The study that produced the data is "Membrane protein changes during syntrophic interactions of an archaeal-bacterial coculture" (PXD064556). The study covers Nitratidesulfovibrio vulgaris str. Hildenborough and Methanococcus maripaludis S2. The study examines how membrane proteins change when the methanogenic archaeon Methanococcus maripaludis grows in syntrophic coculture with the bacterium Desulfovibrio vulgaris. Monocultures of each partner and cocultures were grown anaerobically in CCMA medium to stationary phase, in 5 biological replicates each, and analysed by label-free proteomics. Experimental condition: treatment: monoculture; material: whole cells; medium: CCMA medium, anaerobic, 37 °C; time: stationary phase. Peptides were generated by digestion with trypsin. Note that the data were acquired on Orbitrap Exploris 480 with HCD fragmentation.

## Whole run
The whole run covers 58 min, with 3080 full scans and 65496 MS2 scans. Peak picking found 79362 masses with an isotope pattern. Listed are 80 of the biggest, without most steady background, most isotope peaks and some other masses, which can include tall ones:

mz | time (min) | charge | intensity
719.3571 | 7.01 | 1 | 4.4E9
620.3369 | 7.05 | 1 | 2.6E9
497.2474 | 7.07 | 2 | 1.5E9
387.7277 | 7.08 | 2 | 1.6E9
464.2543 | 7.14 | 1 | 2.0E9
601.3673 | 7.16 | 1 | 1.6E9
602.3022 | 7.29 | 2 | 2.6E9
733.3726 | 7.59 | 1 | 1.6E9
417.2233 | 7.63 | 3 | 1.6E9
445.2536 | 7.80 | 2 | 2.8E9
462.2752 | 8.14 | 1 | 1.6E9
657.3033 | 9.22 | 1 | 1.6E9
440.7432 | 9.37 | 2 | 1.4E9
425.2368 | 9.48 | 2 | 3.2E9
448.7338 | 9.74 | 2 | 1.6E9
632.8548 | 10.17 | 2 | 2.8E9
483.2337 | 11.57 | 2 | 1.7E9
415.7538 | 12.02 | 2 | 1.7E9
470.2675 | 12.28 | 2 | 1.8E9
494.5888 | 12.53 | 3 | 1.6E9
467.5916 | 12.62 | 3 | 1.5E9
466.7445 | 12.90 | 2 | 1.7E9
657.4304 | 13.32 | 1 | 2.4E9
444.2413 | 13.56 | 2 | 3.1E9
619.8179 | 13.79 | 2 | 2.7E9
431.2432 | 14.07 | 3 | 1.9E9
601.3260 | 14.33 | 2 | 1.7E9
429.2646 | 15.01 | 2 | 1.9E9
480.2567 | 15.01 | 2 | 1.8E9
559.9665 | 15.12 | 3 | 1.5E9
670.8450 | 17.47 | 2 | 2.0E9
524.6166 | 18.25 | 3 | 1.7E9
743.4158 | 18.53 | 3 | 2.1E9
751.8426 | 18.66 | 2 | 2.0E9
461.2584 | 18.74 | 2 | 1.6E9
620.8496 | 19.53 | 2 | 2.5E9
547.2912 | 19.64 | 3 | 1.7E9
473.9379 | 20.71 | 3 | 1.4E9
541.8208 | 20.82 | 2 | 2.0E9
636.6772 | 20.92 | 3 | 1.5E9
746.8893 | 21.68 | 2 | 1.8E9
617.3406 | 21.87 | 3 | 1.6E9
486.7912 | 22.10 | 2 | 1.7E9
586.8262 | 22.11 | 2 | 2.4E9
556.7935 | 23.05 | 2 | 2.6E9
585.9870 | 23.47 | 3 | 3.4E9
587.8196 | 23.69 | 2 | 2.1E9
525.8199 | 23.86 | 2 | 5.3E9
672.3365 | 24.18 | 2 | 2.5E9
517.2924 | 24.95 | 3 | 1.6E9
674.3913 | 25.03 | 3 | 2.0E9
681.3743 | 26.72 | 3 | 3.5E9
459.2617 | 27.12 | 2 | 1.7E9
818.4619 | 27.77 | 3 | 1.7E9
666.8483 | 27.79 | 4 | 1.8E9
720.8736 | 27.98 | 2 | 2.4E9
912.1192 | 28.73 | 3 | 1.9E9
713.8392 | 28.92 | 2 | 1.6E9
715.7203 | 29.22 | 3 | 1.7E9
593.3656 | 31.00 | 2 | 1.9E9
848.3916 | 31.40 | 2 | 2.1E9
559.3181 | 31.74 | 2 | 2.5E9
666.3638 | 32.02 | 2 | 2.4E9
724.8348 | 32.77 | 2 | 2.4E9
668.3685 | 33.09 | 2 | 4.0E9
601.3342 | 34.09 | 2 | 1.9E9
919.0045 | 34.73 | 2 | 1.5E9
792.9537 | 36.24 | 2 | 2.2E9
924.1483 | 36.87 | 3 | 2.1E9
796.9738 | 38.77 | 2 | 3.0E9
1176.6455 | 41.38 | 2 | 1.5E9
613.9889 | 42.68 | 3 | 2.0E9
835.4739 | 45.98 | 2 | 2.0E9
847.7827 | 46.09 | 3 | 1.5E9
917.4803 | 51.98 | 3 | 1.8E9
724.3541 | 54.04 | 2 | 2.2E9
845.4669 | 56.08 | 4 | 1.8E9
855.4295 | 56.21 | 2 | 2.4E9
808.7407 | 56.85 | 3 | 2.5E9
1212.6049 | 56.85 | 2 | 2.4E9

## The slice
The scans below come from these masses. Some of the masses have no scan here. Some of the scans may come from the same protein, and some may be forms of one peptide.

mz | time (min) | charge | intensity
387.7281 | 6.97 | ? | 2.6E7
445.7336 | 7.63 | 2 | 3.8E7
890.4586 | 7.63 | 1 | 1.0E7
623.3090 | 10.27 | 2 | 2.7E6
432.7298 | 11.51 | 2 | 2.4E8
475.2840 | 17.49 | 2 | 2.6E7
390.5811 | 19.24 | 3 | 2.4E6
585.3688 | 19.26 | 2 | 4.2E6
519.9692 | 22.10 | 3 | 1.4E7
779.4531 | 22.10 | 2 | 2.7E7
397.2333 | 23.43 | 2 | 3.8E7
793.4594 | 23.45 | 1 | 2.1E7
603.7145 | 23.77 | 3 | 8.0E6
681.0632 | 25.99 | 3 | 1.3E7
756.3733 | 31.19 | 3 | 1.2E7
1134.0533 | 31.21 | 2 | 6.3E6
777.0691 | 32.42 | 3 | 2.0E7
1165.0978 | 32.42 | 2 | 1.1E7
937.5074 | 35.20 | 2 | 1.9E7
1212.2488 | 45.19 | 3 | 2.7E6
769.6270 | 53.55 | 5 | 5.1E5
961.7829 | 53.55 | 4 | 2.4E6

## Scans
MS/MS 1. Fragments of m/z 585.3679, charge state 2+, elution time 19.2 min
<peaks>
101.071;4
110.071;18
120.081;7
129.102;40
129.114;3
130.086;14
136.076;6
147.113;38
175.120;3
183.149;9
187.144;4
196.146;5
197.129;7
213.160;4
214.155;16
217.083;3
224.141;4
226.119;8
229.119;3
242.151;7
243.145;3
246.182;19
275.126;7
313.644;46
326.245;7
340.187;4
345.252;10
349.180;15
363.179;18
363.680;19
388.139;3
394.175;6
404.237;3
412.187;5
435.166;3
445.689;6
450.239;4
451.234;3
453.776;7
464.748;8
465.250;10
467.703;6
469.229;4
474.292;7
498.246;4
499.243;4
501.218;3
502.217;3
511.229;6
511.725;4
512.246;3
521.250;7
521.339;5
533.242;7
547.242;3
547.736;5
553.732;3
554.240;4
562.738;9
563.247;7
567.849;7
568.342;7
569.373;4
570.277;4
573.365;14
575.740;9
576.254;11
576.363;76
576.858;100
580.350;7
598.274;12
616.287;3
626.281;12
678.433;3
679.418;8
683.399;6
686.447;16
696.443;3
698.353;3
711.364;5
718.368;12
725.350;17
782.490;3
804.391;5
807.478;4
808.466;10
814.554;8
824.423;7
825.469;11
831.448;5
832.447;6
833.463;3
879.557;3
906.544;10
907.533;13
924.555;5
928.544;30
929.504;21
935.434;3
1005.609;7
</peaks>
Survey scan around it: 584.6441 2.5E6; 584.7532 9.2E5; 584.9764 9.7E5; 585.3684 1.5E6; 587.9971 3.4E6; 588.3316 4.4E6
Matches:
* QLNKLVEVVK	confident, 99%
Source protein: Acetolactate synthase small subunit (ilvN, Q6LZH7)
Fragment matches:
| m/z | ion |
|---|---|
| 147.113 | y1 |
| 246.182 | y2 |
| 345.252 | y3 |
| 474.292 | y4 |
| 573.365 | y5 |
| 686.447 | y6 |
| 521.339 | y9^2 |
| 242.151 | b2 |
| 696.443 | b6 |
| 924.555 | b8 |
| 129.102 | y1-H2O |
| 130.086 | y1-NH3 |
| 224.141 | b2-H2O |
| 580.350 | b5-NH3 |
| 678.433 | b6-H2O |
| 679.418 | b6-NH3 |
| 807.478 | b7-H2O |
| 808.466 | b7-NH3 |
| 404.237 | b7-H2O^2 |
| 906.544 | b8-H2O |
| 907.533 | b8-NH3 |
| 453.776 | b8-H2O^2 |
| 1005.609 | b9-H2O |
| 101.071 | a1 |
| 214.155 | a2 |
| 576.363 | precursor-H2O^2 |
| 576.858 | precursor-NH3^2 |
| 213.160 | internal LV |
| 229.119 | internal VE |
| 243.145 | internal NK |
Another precursor seems to contribute: HHHVDVVPIEEEIAK, charge 3, m/z 584.64; its peaks: b2 275.126, b3 412.187, b5 626.281, y6 718.368, b6 725.350, b7 824.423, y7 831.448

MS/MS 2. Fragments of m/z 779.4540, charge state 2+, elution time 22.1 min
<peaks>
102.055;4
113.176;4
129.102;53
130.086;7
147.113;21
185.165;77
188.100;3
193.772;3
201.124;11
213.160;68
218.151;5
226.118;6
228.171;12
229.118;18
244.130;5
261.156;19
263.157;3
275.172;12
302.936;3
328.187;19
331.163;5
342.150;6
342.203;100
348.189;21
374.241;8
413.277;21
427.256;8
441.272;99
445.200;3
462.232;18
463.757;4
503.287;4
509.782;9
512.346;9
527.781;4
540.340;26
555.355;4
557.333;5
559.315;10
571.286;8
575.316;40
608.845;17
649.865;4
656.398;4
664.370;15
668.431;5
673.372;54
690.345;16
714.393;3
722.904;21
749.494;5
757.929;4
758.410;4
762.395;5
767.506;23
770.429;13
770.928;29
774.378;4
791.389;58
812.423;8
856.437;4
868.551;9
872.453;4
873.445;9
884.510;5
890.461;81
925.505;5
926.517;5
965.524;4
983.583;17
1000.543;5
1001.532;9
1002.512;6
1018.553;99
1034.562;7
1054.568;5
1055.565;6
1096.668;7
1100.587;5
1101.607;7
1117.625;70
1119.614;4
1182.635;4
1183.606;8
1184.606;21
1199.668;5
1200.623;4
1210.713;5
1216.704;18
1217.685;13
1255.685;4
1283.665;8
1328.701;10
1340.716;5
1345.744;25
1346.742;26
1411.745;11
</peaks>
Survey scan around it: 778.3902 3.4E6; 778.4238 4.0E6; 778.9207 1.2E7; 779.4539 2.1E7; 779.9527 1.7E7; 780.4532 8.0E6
Matches:
* LVEVVKVTDLNSNK	probable, 90%
Source protein: Acetolactate synthase small subunit (ilvN, Q6LZH7)
Fragment matches:
| m/z | ion |
|---|---|
| 147.113 | y1 |
| 261.156 | y2 |
| 348.189 | y3 |
| 462.232 | y4 |
| 575.316 | y5 |
| 690.345 | y6 |
| 791.389 | y7 |
| 890.461 | y8 |
| 1018.553 | y9 |
| 509.782 | y9^2 |
| 1117.625 | y10 |
| 559.315 | y10^2 |
| 1216.704 | y11 |
| 608.845 | y11^2 |
| 1345.744 | y12 |
| 673.372 | y12^2 |
| 722.904 | y13^2 |
| 213.160 | b2 |
| 342.203 | b3 |
| 441.272 | b4 |
| 540.340 | b5 |
| 668.431 | b6 |
| 767.506 | b7 |
| 868.551 | b8 |
| 983.583 | b9 |
| 1096.668 | b10 |
| 1210.713 | b11 |
| 129.102 | y1-H2O |
| 130.086 | y1-NH3 |
| 244.130 | y2-NH3 |
| 331.163 | y3-NH3 |
| 445.200 | y4-NH3 |
| 872.453 | y8-H2O |
| 873.445 | y8-NH3 |
| 1000.543 | y9-H2O |
| 1001.532 | y9-NH3 |
| 1100.587 | y10-NH3 |
| 1199.668 | y11-NH3 |
| 1328.701 | y12-NH3 |
| 664.370 | y12-H2O^2 |
| 714.393 | y13-NH3^2 |
| 749.494 | b7-H2O |
| 185.165 | a2 |
| 413.277 | a4 |
| 512.346 | a5 |
| 770.928 | precursor-NH3^2 |
| 201.124 | internal VT |
| 228.171 | internal VK |
| 229.118 | internal VE |
| 328.187 | internal VEV |
| 427.256 | internal VEVV |
| 102.055 | immonium E |
| 1346.742 | y12 iso1 |
Another precursor seems to contribute: RLEGDLQIEEVGAK, charge 2, m/z 778.92; its peaks: y2 218.151, y3 275.172, y4 374.241, y5 503.287, b5 571.286, b7 812.423, b10 1183.606

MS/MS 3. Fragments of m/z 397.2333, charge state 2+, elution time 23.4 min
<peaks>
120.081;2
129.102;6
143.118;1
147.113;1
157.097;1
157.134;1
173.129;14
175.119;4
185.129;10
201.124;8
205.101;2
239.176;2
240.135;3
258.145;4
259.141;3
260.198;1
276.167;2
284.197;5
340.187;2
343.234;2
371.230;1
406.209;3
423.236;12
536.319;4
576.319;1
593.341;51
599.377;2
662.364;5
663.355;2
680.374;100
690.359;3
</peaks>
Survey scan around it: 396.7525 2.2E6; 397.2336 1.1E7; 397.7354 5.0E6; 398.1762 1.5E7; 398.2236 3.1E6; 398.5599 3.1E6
Matches:
* ISGLFTR	confident, 99%
Source protein: Acetolactate synthase small subunit (ilvN, Q6LZH7)
Fragment matches:
| m/z | ion |
|---|---|
| 175.119 | y1 |
| 276.167 | y2 |
| 423.236 | y3 |
| 536.319 | y4 |
| 593.341 | y5 |
| 680.374 | y6 |
| 201.124 | b2 |
| 258.145 | b3 |
| 371.230 | b4 |
| 259.141 | y2-NH3 |
| 406.209 | y3-NH3 |
| 576.319 | y5-NH3 |
| 662.364 | y6-H2O |
| 240.135 | b3-H2O |
| 173.129 | a2 |
| 343.234 | a4 |
| 120.081 | immonium F |

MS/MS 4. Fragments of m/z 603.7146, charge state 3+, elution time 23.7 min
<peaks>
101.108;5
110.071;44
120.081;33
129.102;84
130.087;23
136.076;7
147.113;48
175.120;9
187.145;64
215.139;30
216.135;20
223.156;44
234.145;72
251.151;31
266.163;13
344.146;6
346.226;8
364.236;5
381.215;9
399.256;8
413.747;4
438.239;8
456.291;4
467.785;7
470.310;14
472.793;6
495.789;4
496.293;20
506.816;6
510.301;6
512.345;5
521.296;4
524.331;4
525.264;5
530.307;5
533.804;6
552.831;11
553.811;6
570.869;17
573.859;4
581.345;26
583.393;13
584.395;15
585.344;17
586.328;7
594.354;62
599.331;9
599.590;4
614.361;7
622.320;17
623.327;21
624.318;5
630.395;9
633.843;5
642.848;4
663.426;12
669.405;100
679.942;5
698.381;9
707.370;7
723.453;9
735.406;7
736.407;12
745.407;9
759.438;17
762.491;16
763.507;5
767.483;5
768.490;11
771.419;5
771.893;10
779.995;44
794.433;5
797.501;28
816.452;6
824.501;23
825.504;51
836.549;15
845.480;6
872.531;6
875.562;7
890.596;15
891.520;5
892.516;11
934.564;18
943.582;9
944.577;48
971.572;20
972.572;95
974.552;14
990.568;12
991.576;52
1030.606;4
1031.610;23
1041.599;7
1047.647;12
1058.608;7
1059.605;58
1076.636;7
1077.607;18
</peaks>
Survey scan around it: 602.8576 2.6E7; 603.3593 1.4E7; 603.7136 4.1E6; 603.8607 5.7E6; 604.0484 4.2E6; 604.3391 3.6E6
Matches:
* HIISVLVLHKPGVLQR	confident, 99%
Source protein: Acetolactate synthase small subunit (ilvN, Q6LZH7)
Fragment matches:
| m/z | ion |
|---|---|
| 175.120 | y1 |
| 669.405 | y6 |
| 797.501 | y7 |
| 399.256 | y7^2 |
| 934.564 | y8 |
| 467.785 | y8^2 |
| 1047.647 | y9 |
| 524.331 | y9^2 |
| 573.859 | y10^2 |
| 630.395 | y11^2 |
| 679.942 | y12^2 |
| 723.453 | y13^2 |
| 779.995 | y14^2 |
| 836.549 | y15^2 |
| 251.151 | b2 |
| 364.236 | b3 |
| 663.426 | b6 |
| 762.491 | b7 |
| 875.562 | b8 |
| 506.816 | b9^2 |
| 570.869 | b10^2 |
| 1030.606 | y9-NH3 |
| 346.226 | b3-H2O |
| 223.156 | a2 |
| 101.108 | immonium K |
| 110.071 | immonium H |
Another precursor seems to contribute: TIVRLPSGFSK, charge 2, m/z 602.86; its peaks: y1 147.113, b2 215.139, y2 234.145, y3 381.215, y4 438.239, b4 470.310, b5 583.393, y6 622.320, y7 735.406, b7 767.483, b8 824.501, b9 971.572, b10 1058.608

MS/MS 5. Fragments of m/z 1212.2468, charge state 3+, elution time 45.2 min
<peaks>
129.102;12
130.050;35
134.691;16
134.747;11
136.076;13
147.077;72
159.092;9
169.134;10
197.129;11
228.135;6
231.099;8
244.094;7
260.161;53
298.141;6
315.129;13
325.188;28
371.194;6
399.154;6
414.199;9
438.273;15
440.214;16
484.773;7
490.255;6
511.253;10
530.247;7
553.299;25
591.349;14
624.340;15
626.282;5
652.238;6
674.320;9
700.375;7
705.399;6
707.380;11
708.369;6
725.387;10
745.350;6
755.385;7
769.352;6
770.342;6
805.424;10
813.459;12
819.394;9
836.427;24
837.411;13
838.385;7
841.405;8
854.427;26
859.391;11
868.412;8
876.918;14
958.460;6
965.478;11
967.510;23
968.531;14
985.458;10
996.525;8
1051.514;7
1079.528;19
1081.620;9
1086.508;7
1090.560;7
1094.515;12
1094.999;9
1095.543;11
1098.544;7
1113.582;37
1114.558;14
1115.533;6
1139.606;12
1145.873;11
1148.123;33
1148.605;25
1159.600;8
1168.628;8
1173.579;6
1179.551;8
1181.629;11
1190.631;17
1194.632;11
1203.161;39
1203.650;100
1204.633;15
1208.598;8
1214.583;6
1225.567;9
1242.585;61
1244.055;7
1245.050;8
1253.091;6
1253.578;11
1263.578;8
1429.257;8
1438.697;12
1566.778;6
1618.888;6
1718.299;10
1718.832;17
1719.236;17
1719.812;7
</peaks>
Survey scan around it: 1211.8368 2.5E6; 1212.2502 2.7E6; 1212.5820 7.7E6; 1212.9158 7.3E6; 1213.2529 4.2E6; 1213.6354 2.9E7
Matches: unassigned

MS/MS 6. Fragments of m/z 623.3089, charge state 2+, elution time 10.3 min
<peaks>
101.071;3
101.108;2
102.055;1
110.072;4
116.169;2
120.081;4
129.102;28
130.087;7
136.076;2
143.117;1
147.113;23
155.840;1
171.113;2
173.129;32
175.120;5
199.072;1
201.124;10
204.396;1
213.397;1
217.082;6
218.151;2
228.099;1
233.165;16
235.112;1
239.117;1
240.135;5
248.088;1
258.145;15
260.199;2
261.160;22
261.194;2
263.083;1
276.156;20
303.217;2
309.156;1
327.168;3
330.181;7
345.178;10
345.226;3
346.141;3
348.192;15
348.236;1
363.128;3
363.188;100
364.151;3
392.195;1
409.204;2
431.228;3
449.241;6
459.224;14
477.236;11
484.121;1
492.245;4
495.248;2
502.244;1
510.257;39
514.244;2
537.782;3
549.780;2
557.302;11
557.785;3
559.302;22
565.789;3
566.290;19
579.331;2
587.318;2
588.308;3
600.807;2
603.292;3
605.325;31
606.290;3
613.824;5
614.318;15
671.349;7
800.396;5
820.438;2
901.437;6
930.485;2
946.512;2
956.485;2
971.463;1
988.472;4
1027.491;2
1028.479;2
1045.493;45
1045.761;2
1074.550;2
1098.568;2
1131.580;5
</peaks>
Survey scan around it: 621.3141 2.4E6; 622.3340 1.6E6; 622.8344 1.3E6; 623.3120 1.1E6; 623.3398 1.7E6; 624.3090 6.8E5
Matches:
* TVGSTENPDVAR	confident, 99%
Source protein: Acetolactate synthase small subunit (ilvN, Q6LZH7)
Fragment matches:
| m/z | ion |
|---|---|
| 175.120 | y1 |
| 345.226 | y3 |
| 557.302 | y5 |
| 671.349 | y6 |
| 800.396 | y7 |
| 901.437 | y8 |
| 988.472 | y9 |
| 1045.493 | y10 |
| 201.124 | b2 |
| 258.145 | b3 |
| 345.178 | b4 |
| 1027.491 | y10-H2O |
| 1028.479 | y10-NH3 |
| 514.244 | y10-H2O^2 |
| 240.135 | b3-H2O |
| 327.168 | b4-H2O |
| 173.129 | a2 |
| 102.055 | immonium E |

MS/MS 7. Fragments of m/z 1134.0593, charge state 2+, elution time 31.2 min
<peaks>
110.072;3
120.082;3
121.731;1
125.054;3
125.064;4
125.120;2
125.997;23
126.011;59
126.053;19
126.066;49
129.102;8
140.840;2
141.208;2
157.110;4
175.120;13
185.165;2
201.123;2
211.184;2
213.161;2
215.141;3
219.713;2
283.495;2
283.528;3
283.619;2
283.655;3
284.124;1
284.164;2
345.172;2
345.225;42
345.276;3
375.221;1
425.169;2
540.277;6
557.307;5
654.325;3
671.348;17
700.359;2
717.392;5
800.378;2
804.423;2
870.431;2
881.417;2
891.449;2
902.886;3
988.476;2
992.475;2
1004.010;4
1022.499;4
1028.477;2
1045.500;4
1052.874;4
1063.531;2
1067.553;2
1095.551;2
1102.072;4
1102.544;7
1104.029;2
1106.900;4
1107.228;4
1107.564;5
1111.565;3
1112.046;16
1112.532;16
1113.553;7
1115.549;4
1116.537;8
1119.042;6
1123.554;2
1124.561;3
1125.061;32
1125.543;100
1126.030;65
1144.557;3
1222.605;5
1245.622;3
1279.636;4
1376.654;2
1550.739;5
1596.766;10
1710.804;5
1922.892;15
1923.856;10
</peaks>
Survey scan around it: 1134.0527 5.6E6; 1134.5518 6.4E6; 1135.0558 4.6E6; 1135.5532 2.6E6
Against scan 6, the neutral mass is about 1021.50 Da heavier. Recurring here: scan 6's y1, y3, y5, y6, y7, y9 and y10. Shifted by that mass: that scan's b2 to 1222.605 (b10 here), b3 to 1279.636 (b11 here).
Matches:
* RWFNISSMTVGSTENPDVAR	probable, 90%
Source protein: Acetolactate synthase small subunit (ilvN, Q6LZH7)
Fragment matches:
| m/z | ion |
|---|---|
| 175.120 | y1 |
| 345.225 | y3 |
| 557.307 | y5 |
| 671.348 | y6 |
| 800.378 | y7 |
| 988.476 | y9 |
| 1045.500 | y10 |
| 1144.557 | y11 |
| 1245.622 | y12 |
| 1376.654 | y13 |
| 1550.739 | y15 |
| 717.392 | b5 |
| 804.423 | b6 |
| 891.449 | b7 |
| 1022.499 | b8 |
| 1123.554 | b9 |
| 1222.605 | b10 |
| 1279.636 | b11 |
| 1596.766 | b14 |
| 1710.804 | b15 |
| 1922.892 | b17 |
| 157.110 | y1-H2O |
| 540.277 | y5-NH3 |
| 654.325 | y6-NH3 |
| 1028.477 | y10-NH3 |
| 700.359 | b5-NH3 |
| 1095.551 | a9 |
| 1125.061 | precursor-H2O^2 |
| 1125.543 | precursor-NH3^2 |
| 201.123 | internal IS |
| 120.082 | immonium F |

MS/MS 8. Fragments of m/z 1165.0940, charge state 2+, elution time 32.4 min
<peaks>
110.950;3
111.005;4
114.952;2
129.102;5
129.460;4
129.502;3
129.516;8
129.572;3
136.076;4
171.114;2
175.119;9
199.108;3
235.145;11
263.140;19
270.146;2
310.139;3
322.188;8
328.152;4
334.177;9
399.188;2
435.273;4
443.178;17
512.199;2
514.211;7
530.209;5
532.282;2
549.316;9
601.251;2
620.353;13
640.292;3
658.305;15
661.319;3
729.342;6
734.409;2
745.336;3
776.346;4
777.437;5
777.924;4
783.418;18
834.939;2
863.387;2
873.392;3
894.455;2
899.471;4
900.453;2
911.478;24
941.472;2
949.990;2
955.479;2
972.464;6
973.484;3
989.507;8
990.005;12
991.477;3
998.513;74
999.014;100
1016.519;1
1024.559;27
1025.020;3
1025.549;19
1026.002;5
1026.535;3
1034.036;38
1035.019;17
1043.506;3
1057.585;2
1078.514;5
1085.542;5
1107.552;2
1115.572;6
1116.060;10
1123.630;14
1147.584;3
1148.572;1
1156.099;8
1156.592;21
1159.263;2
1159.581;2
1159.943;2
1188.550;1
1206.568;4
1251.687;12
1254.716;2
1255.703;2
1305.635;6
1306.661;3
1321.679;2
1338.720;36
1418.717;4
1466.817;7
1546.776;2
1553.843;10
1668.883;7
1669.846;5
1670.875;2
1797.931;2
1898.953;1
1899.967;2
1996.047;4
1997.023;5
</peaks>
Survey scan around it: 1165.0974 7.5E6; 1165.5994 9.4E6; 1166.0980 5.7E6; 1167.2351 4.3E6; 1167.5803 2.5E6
Matches:
* VYAPTEDSKSQVIQYANIFR	confident, 99%
Source protein: Acetolactate synthase small subunit (ilvN, Q6LZH7)
Fragment matches:
| m/z | ion |
|---|---|
| 175.119 | y1 |
| 322.188 | y2 |
| 435.273 | y3 |
| 549.316 | y4 |
| 620.353 | y5 |
| 783.418 | y6 |
| 911.478 | y7 |
| 1024.559 | y8 |
| 1123.630 | y9 |
| 1251.687 | y10 |
| 1338.720 | y11 |
| 1466.817 | y12 |
| 1553.843 | y13 |
| 777.437 | y13^2 |
| 1668.883 | y14 |
| 834.939 | y14^2 |
| 1797.931 | y15 |
| 899.471 | y15^2 |
| 1898.953 | y16 |
| 949.990 | y16^2 |
| 998.513 | y17^2 |
| 1034.036 | y18^2 |
| 1115.572 | y19^2 |
| 263.140 | b2 |
| 334.177 | b3 |
| 532.282 | b5 |
| 661.319 | b6 |
| 776.346 | b7 |
| 863.387 | b8 |
| 991.477 | b9 |
| 1078.514 | b10 |
| 1206.568 | b11 |
| 1305.635 | b12 |
| 1418.717 | b13 |
| 1546.776 | b14 |
| 894.455 | y7-NH3 |
| 1321.679 | y11-NH3 |
| 941.472 | y16-NH3^2 |
| 989.507 | y17-H2O^2 |
| 990.005 | y17-NH3^2 |
| 1025.020 | y18-H2O^2 |
| 1188.550 | b11-H2O |
| 235.145 | a2 |
| 1156.099 | precursor-H2O^2 |
| 1156.592 | precursor-NH3^2 |
| 171.114 | internal PT-CO |
| 199.108 | internal PT |
| 270.146 | internal APT |
| 310.139 | internal PTE-H2O |
| 328.152 | internal PTE |
| 399.188 | internal APTE |
| 443.178 | internal PTED |
| 530.209 | internal PTEDS |
| 658.305 | internal PTEDSK |
| 136.076 | immonium Y |
| 999.014 | y17^2 iso1 |
| 1899.967 | y16 iso1 |

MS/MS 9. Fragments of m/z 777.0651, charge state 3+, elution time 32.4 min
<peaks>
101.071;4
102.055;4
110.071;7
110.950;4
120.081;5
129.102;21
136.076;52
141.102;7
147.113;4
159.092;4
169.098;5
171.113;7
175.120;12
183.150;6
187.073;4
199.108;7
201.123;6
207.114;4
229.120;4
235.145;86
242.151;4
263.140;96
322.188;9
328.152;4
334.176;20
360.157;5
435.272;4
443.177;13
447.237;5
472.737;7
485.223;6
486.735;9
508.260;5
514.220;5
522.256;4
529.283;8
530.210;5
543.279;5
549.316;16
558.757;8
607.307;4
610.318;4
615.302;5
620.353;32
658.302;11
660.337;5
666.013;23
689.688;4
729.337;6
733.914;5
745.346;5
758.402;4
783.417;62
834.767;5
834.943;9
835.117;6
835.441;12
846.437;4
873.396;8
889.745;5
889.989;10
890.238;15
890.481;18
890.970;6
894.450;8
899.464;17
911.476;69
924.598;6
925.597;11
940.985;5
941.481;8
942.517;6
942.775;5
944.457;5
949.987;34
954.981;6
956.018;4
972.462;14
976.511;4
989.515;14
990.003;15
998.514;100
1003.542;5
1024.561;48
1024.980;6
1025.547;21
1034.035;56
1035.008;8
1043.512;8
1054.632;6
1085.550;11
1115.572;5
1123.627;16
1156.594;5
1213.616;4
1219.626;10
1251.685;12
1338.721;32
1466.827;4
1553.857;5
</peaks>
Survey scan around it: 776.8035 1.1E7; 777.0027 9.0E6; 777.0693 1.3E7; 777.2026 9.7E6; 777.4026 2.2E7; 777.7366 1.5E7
Same neutral mass as scan 8, in a different charge state and at about the same time. The peaks in common include scan 8's y12, y13, y14^2, y15^2, y16^2, y17^2, y18^2 and y19^2.
Matches:
* VYAPTEDSKSQVIQYANIFR	confident, 99%
Source protein: Acetolactate synthase small subunit (ilvN, Q6LZH7)
Fragment matches:
| m/z | ion |
|---|---|
| 175.120 | y1 |
| 322.188 | y2 |
| 435.272 | y3 |
| 549.316 | y4 |
| 620.353 | y5 |
| 783.417 | y6 |
| 911.476 | y7 |
| 1024.561 | y8 |
| 1123.627 | y9 |
| 1251.685 | y10 |
| 1338.721 | y11 |
| 1466.827 | y12 |
| 733.914 | y12^2 |
| 1553.857 | y13 |
| 834.943 | y14^2 |
| 899.464 | y15^2 |
| 949.987 | y16^2 |
| 998.514 | y17^2 |
| 666.013 | y17^3 |
| 1034.035 | y18^2 |
| 689.688 | y18^3 |
| 1115.572 | y19^2 |
| 263.140 | b2 |
| 334.176 | b3 |
| 894.450 | y7-NH3 |
| 940.985 | y16-H2O^2 |
| 941.481 | y16-NH3^2 |
| 989.515 | y17-H2O^2 |
| 990.003 | y17-NH3^2 |
| 235.145 | a2 |
| 141.102 | internal AP-CO |
| 169.098 | internal AP |
| 171.113 | internal PT-CO |
| 199.108 | internal PT |
| 242.151 | internal IQ |
| 328.152 | internal PTE |
| 443.177 | internal PTED |
| 530.210 | internal PTEDS |
| 658.302 | internal PTEDSK |
| 101.071 | immonium Q |
| 102.055 | immonium E |
| 120.081 | immonium F |
| 136.076 | immonium Y |
| 835.441 | y14^2 iso1 |

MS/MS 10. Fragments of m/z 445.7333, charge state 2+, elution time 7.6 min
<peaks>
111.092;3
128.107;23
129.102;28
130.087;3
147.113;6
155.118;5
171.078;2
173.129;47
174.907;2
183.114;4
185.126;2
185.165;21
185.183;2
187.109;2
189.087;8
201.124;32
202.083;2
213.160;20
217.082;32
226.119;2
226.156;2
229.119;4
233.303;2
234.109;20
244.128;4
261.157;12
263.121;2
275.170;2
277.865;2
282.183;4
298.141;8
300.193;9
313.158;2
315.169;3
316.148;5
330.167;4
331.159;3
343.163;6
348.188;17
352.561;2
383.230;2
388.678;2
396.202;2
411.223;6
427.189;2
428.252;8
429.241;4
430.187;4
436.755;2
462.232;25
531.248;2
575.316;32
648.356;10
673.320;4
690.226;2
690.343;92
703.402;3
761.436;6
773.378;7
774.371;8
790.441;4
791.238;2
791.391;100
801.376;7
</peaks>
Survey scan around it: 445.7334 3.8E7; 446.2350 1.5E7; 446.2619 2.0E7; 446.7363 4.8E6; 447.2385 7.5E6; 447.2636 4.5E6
Against scan 2, this peptide measures about 667.44 Da lighter. The peaks in common include that scan's y1, y2, y3, y4, y5, y6 and y7. Shifted by that mass: scan 2's b9 to 316.148 (b3 here).
Matches:
* VTDLNSNK	confident, 99%
Source protein: Acetolactate synthase small subunit (ilvN, Q6LZH7)
Fragment matches:
| m/z | ion |
|---|---|
| 147.113 | y1 |
| 261.157 | y2 |
| 348.188 | y3 |
| 462.232 | y4 |
| 575.316 | y5 |
| 690.343 | y6 |
| 791.391 | y7 |
| 396.202 | y7^2 |
| 201.124 | b2 |
| 316.148 | b3 |
| 129.102 | y1-H2O |
| 130.087 | y1-NH3 |
| 244.128 | y2-NH3 |
| 331.159 | y3-NH3 |
| 673.320 | y6-NH3 |
| 773.378 | y7-H2O |
| 774.371 | y7-NH3 |
| 183.114 | b2-H2O |
| 298.141 | b3-H2O |
| 411.223 | b4-H2O |
| 173.129 | a2 |
| 189.087 | internal TD-CO |
| 202.083 | internal NS |
| 217.082 | internal TD |
| 229.119 | internal DL |
| 315.169 | internal LNS |
| 330.167 | internal TDL |
| 343.163 | internal DLN |

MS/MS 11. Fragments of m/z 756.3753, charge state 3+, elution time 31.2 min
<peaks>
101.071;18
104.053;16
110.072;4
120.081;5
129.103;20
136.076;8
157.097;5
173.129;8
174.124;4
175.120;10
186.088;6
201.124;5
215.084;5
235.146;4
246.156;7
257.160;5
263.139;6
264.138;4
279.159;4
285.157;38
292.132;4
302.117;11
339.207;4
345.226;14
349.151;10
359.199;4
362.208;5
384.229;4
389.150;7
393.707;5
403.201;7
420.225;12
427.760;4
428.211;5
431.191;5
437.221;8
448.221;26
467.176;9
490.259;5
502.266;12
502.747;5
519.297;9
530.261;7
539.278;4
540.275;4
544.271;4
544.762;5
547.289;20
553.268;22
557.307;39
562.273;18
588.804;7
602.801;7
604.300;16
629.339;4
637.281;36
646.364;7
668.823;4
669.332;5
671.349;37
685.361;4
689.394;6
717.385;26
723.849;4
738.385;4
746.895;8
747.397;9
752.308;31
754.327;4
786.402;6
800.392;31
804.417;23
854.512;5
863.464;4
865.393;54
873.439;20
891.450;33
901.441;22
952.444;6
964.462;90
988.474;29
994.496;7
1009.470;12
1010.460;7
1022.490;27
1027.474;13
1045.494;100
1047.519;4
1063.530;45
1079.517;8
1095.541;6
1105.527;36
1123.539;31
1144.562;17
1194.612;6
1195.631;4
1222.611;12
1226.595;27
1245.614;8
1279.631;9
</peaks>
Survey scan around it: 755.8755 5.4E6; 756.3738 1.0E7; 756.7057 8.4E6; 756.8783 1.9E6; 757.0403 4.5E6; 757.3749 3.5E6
Same neutral mass as scan 7, at another charge and at about the same time. Shared peaks include scan 7's y3, y5, y6, y7, y9, y10, y11 and y12.
Matches:
* RWFNISSMTVGSTENPDVAR	probable, 90%
Source protein: Acetolactate synthase small subunit (ilvN, Q6LZH7)
Fragment matches:
| m/z | ion |
|---|---|
| 175.120 | y1 |
| 246.156 | y2 |
| 345.226 | y3 |
| 557.307 | y5 |
| 279.159 | y5^2 |
| 671.349 | y6 |
| 800.392 | y7 |
| 901.441 | y8 |
| 988.474 | y9 |
| 1045.494 | y10 |
| 1144.562 | y11 |
| 1245.614 | y12 |
| 490.259 | b3 |
| 604.300 | b4 |
| 717.385 | b5 |
| 359.199 | b5^2 |
| 804.417 | b6 |
| 891.450 | b7 |
| 1022.490 | b8 |
| 1123.539 | b9 |
| 562.273 | b9^2 |
| 1222.611 | b10 |
| 1279.631 | b11 |
| 540.275 | y5-NH3 |
| 1027.474 | y10-H2O |
| 786.402 | b6-H2O |
| 393.707 | b6-H2O^2 |
| 873.439 | b7-H2O |
| 437.221 | b7-H2O^2 |
| 502.747 | b8-H2O^2 |
| 1105.527 | b9-H2O |
| 553.268 | b9-H2O^2 |
| 602.801 | b10-H2O^2 |
| 689.394 | a5 |
| 994.496 | a8 |
| 1095.541 | a9 |
| 1194.612 | a10 |
| 129.103 | internal VG-CO |
| 157.097 | internal VG |
| 173.129 | internal IS-CO |
| 201.124 | internal IS |
| 104.053 | immonium M |
| 120.081 | immonium F |

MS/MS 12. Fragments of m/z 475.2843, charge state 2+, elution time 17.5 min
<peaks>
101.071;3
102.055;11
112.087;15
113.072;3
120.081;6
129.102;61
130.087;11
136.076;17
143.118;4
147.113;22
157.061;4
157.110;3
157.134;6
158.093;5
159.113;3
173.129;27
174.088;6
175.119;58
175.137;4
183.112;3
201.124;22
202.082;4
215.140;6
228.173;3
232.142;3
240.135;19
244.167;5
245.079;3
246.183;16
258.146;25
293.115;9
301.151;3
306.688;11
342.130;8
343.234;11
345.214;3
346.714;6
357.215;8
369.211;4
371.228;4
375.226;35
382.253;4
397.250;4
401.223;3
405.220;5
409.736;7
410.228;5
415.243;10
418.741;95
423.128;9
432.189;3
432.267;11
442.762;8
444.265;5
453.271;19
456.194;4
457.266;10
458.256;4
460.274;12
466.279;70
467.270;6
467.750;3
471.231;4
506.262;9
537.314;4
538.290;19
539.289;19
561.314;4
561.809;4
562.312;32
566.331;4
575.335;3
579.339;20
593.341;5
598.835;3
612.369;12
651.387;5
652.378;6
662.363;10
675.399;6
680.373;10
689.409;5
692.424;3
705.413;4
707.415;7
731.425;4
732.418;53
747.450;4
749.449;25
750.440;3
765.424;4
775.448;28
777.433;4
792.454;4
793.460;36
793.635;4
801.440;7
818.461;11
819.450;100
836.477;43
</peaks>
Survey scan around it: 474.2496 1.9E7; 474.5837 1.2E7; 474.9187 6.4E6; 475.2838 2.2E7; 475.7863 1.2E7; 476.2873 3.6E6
Relative to scan 3, this peptide measures about 156.10 Da heavier. Shared peaks include scan 3's b2, b3, b4 and y1. Moved by the same mass: that scan's y2 to 432.267 (y3 here), y3 to 579.339 (y4 here), y4 to 692.424 (y5 here), y5 to 749.449 (y6 here), y6 to 836.477 (y7 here).
Matches:
* ISGLFTRR	confident, 99%
Source protein: Acetolactate synthase small subunit (ilvN, Q6LZH7)
Fragment matches:
| m/z | ion |
|---|---|
| 175.119 | y1 |
| 432.267 | y3 |
| 579.339 | y4 |
| 692.424 | y5 |
| 346.714 | y5^2 |
| 749.449 | y6 |
| 375.226 | y6^2 |
| 836.477 | y7 |
| 418.741 | y7^2 |
| 201.124 | b2 |
| 258.146 | b3 |
| 371.228 | b4 |
| 775.448 | b7 |
| 157.110 | y1-H2O |
| 158.093 | y1-NH3 |
| 415.243 | y3-NH3 |
| 562.312 | y4-NH3 |
| 675.399 | y5-NH3 |
| 731.425 | y6-H2O |
| 732.418 | y6-NH3 |
| 818.461 | y7-H2O |
| 819.450 | y7-NH3 |
| 409.736 | y7-H2O^2 |
| 410.228 | y7-NH3^2 |
| 183.112 | b2-H2O |
| 240.135 | b3-H2O |
| 173.129 | a2 |
| 343.234 | a4 |
| 747.450 | a7 |
| 466.279 | precursor-H2O^2 |
| 112.087 | immonium R-NH3 |
| 120.081 | immonium F |

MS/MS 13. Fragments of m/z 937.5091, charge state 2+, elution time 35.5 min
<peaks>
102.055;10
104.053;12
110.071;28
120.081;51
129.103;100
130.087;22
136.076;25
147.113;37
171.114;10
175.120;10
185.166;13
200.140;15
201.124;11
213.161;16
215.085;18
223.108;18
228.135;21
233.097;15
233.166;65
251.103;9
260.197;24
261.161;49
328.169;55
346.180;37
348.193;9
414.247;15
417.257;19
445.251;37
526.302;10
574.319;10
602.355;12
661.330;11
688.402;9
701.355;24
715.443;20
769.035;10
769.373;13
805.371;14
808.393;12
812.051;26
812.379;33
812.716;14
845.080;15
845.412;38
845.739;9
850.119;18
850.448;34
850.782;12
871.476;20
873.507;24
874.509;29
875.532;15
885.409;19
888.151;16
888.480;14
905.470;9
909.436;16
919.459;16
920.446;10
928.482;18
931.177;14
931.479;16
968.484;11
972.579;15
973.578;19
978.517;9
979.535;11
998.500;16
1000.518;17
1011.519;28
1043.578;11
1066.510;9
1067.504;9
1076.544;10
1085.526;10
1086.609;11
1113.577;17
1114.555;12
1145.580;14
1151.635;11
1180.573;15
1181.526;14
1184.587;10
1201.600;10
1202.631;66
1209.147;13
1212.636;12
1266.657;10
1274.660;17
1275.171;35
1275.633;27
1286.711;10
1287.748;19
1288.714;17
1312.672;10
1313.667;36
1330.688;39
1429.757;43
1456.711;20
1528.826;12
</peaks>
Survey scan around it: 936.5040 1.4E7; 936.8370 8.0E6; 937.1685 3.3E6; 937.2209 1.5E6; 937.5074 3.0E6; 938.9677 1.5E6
Matches:
* MTIVVQGDDTVLEQVVK	confident, 99%
Source protein: Acetolactate synthase small subunit (ilvN, Q6LZH7)
Fragment matches:
| m/z | ion |
|---|---|
| 147.113 | y1 |
| 602.355 | y5 |
| 715.443 | y6 |
| 1202.631 | y11 |
| 1330.688 | y12 |
| 1429.757 | y13 |
| 1528.826 | y14 |
| 233.097 | b2 |
| 346.180 | b3 |
| 445.251 | b4 |
| 129.103 | y1-H2O |
| 130.087 | y1-NH3 |
| 1312.672 | y12-H2O |
| 1313.667 | y12-NH3 |
| 215.085 | b2-H2O |
| 328.169 | b3-H2O |
| 526.302 | b5-H2O |
| 417.257 | a4 |
| 102.055 | immonium E |
| 104.053 | immonium M |

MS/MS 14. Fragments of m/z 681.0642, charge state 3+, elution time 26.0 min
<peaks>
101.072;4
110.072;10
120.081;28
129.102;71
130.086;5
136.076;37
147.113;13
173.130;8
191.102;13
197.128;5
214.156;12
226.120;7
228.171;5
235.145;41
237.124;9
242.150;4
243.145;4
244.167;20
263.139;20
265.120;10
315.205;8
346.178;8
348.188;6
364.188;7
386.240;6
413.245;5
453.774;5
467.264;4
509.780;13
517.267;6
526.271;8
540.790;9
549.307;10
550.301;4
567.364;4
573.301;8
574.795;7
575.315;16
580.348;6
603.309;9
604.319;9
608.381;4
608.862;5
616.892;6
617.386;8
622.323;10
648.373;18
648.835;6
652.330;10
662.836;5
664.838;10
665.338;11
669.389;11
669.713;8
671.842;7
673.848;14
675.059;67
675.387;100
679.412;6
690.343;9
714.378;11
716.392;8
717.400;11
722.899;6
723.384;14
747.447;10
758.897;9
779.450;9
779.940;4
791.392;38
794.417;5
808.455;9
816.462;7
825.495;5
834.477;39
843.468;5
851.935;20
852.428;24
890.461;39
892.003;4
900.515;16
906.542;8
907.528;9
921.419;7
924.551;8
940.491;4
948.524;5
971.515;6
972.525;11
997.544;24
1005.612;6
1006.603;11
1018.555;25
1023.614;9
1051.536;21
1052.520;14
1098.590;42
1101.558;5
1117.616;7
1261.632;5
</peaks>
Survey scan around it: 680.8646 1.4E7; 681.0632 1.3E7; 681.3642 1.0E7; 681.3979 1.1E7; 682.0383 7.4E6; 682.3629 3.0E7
Compared with scan 2, this peptide measures about 483.28 Da heavier. Recurring here: scan 2's y5, y6, y7, y8, y9, y9^2, y10 and y13^2. Shifted by that mass: scan 2's b4 to 924.551 (b8 here), b5 to 1023.614 (b9 here).
Matches:
* QLNKLVEVVKVTDLNSNK	confident, 99%
Source protein: Acetolactate synthase small subunit (ilvN, Q6LZH7)
Fragment matches:
| m/z | ion |
|---|---|
| 147.113 | y1 |
| 348.188 | y3 |
| 575.315 | y5 |
| 690.343 | y6 |
| 791.392 | y7 |
| 890.461 | y8 |
| 1018.555 | y9 |
| 509.780 | y9^2 |
| 1117.616 | y10 |
| 722.899 | y13^2 |
| 779.450 | y14^2 |
| 900.515 | y16^2 |
| 242.150 | b2 |
| 413.245 | b7^2 |
| 924.551 | b8 |
| 1023.614 | b9 |
| 129.102 | y1-H2O |
| 130.086 | y1-NH3 |
| 243.145 | y2-H2O |
| 892.003 | y16-NH3^2 |
| 467.264 | b4-NH3 |
| 580.348 | b5-NH3 |
| 679.412 | b6-NH3 |
| 808.455 | b7-NH3 |
| 906.542 | b8-H2O |
| 907.528 | b8-NH3 |
| 453.774 | b8-H2O^2 |
| 1005.612 | b9-H2O |
| 1006.603 | b9-NH3 |
| 616.892 | b11-H2O^2 |
| 617.386 | b11-NH3^2 |
| 101.072 | a1 |
| 214.156 | a2 |
| 675.059 | precursor-H2O^3 |
| 675.387 | precursor-NH3^3 |
| 228.171 | internal VK |
Another precursor seems to contribute: VYTYSVVYAAPK, charge 2, m/z 680.86; its peaks: y2 244.167, b2 263.139, y3 315.205, b3 364.188, y4 386.240, y5 549.307, y6 648.373, y8 834.477, y10 1098.590

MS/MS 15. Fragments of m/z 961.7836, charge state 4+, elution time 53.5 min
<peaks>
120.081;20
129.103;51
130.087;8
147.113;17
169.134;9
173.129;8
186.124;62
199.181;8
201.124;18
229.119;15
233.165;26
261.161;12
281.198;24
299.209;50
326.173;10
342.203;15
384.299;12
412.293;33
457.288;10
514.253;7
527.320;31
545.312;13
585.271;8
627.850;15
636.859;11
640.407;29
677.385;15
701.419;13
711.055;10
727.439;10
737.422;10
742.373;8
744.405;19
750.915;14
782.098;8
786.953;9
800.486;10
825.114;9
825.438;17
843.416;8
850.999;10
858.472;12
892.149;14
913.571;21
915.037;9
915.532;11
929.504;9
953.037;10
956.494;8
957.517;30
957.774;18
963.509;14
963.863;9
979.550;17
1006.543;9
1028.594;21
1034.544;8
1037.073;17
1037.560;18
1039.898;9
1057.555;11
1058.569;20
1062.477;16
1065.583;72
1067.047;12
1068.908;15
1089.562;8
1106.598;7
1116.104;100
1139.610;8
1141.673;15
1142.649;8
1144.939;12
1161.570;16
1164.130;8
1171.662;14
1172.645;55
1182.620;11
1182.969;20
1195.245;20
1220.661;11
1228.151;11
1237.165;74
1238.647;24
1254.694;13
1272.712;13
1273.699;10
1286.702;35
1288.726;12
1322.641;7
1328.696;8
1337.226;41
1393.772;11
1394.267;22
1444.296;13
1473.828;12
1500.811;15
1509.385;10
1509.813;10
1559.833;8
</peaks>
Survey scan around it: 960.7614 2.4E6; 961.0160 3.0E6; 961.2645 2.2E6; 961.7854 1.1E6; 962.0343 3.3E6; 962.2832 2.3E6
Matches:
* GKIIDLSTETLTVEITGDEQKVNAFLDLVRPMGIK	confident, 99%
Source protein: Acetolactate synthase small subunit (ilvN, Q6LZH7)
Fragment matches:
| m/z | ion |
|---|---|
| 147.113 | y1 |
| 545.312 | y5 |
| 701.419 | y6 |
| 800.486 | y7 |
| 913.571 | y8 |
| 457.288 | y8^2 |
| 1028.594 | y9 |
| 1141.673 | y10 |
| 1473.828 | y13 |
| 737.422 | y13^2 |
| 786.953 | y14^2 |
| 850.999 | y15^2 |
| 915.037 | y16^2 |
| 979.550 | y17^2 |
| 1037.073 | y18^2 |
| 1065.583 | y19^2 |
| 1116.104 | y20^2 |
| 744.405 | y20^3 |
| 1172.645 | y21^2 |
| 782.098 | y21^3 |
| 1237.165 | y22^2 |
| 825.114 | y22^3 |
| 1286.702 | y23^2 |
| 1337.226 | y24^2 |
| 1393.772 | y25^2 |
| 929.504 | y25^3 |
| 1444.296 | y26^2 |
| 1039.898 | y28^3 |
| 1068.908 | y29^3 |
| 1106.598 | y30^3 |
| 1144.939 | y31^3 |
| 1182.620 | y32^3 |
| 186.124 | b2 |
| 299.209 | b3 |
| 412.293 | b4 |
| 527.320 | b5 |
| 640.407 | b6 |
| 727.439 | b7 |
| 957.517 | b9 |
| 1058.569 | b10 |
| 1171.662 | b11 |
| 1272.712 | b12 |
| 636.859 | b12^2 |
| 1500.811 | b14 |
| 750.915 | b14^2 |
| 129.103 | y1-H2O |
| 130.087 | y1-NH3 |
| 1164.130 | y21-NH3^2 |
| 1228.151 | y22-H2O^2 |
| 1328.696 | y24-NH3^2 |
| 281.198 | b3-H2O |
| 1254.694 | b12-H2O |
| 627.850 | b12-H2O^2 |
| 677.385 | b13-H2O^2 |
| 384.299 | a4 |
| 173.129 | internal LS-CO |
| 201.124 | internal LS |
| 229.119 | internal ID |
| 233.165 | internal FL-CO |
| 261.161 | internal FL |
| 342.203 | internal IID |
| 120.081 | immonium F |
| 915.532 | y16^2 iso1 |
| 1394.267 | y25^2 iso1 |

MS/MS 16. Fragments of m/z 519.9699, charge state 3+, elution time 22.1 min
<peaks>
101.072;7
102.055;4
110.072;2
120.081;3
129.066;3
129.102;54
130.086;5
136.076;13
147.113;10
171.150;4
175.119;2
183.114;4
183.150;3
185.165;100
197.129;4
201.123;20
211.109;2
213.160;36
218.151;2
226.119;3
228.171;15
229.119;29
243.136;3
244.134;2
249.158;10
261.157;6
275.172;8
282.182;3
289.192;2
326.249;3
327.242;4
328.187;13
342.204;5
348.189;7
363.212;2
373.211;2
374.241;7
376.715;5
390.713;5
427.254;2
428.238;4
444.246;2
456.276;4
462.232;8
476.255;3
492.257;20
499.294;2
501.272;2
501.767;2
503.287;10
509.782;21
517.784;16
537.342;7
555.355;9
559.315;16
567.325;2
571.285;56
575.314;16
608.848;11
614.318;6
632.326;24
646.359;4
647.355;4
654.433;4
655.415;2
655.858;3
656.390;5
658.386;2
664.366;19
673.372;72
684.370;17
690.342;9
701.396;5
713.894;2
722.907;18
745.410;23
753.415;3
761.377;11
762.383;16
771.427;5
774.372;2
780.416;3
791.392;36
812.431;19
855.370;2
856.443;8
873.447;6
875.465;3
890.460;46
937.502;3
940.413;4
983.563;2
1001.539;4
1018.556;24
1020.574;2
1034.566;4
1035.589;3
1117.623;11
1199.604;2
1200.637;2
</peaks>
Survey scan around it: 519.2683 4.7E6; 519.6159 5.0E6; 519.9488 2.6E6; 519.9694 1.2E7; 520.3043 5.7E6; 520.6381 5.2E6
The same neutral mass as scan 2, at another charge and at about the same time. Recurring here: that scan's y8, y9, y9^2, y10, y10^2, y11^2, y12^2 and y13^2.
Matches:
* LVEVVKVTDLNSNK	confident, 99%
Source protein: Acetolactate synthase small subunit (ilvN, Q6LZH7)
Fragment matches:
| m/z | ion |
|---|---|
| 147.113 | y1 |
| 261.157 | y2 |
| 348.189 | y3 |
| 462.232 | y4 |
| 575.314 | y5 |
| 690.342 | y6 |
| 791.392 | y7 |
| 890.460 | y8 |
| 1018.556 | y9 |
| 509.782 | y9^2 |
| 1117.623 | y10 |
| 559.315 | y10^2 |
| 608.848 | y11^2 |
| 673.372 | y12^2 |
| 722.907 | y13^2 |
| 213.160 | b2 |
| 342.204 | b3 |
| 129.102 | y1-H2O |
| 130.086 | y1-NH3 |
| 774.372 | y7-NH3 |
| 1001.539 | y9-NH3 |
| 501.272 | y9-NH3^2 |
| 664.366 | y12-H2O^2 |
| 713.894 | y13-H2O^2 |
| 185.165 | a2 |
| 183.114 | internal VT-H2O |
| 201.123 | internal VT |
| 211.109 | internal VE-H2O |
| 228.171 | internal VK |
| 229.119 | internal VE |
| 327.242 | internal VVK |
| 328.187 | internal VEV |
| 427.254 | internal VEVV |
| 444.246 | internal KVTD |
| 102.055 | immonium E |
Another precursor seems to contribute: RLEGDLQIEEVGAK, charge 3, m/z 519.62; its peaks: y2 218.151, y3 275.172, y4 374.241, y5 503.287, b5 571.285, y6 632.326, b6 684.370, y7 745.410, b7 812.431

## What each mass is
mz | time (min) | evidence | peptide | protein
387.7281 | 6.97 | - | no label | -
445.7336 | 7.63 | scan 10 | VTDLNSNK | ilvN
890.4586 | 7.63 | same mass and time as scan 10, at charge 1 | VTDLNSNK | ilvN
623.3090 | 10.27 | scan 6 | TVGSTENPDVAR | ilvN
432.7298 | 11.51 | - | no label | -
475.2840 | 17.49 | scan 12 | ISGLFTRR | ilvN
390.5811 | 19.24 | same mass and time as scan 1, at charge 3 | QLNKLVEVVK | ilvN
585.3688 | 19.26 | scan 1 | QLNKLVEVVK | ilvN
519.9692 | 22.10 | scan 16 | LVEVVKVTDLNSNK | ilvN
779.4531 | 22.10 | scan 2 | LVEVVKVTDLNSNK | ilvN
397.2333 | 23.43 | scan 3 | ISGLFTR | ilvN
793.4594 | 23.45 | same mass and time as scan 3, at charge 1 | ISGLFTR | ilvN
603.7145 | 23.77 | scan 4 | HIISVLVLHKPGVLQR | ilvN
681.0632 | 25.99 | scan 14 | QLNKLVEVVKVTDLNSNK | ilvN
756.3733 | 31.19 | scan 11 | RWFNISSMTVGSTENPDVAR | ilvN
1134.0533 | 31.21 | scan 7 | RWFNISSMTVGSTENPDVAR | ilvN
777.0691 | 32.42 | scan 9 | VYAPTEDSKSQVIQYANIFR | ilvN
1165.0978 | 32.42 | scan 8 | VYAPTEDSKSQVIQYANIFR | ilvN
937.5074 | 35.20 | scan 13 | MTIVVQGDDTVLEQVVK | ilvN
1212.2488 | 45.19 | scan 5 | no label | -
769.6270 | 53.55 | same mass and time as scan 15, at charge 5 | GKIIDLSTETLTVEITGDEQKVNAFLDLVRPMGIK | ilvN
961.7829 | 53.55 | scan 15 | GKIIDLSTETLTVEITGDEQKVNAFLDLVRPMGIK | ilvN

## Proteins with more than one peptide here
- Scans 1, 2, 3, 4, 6, 7, 8, 9, 10, 11, 12, 13, 14, 15 and 16: 12 peptides of Acetolactate synthase small subunit (ilvN, Q6LZH7). These scans cover residues 5-82 and 93-147 of its 169 residues.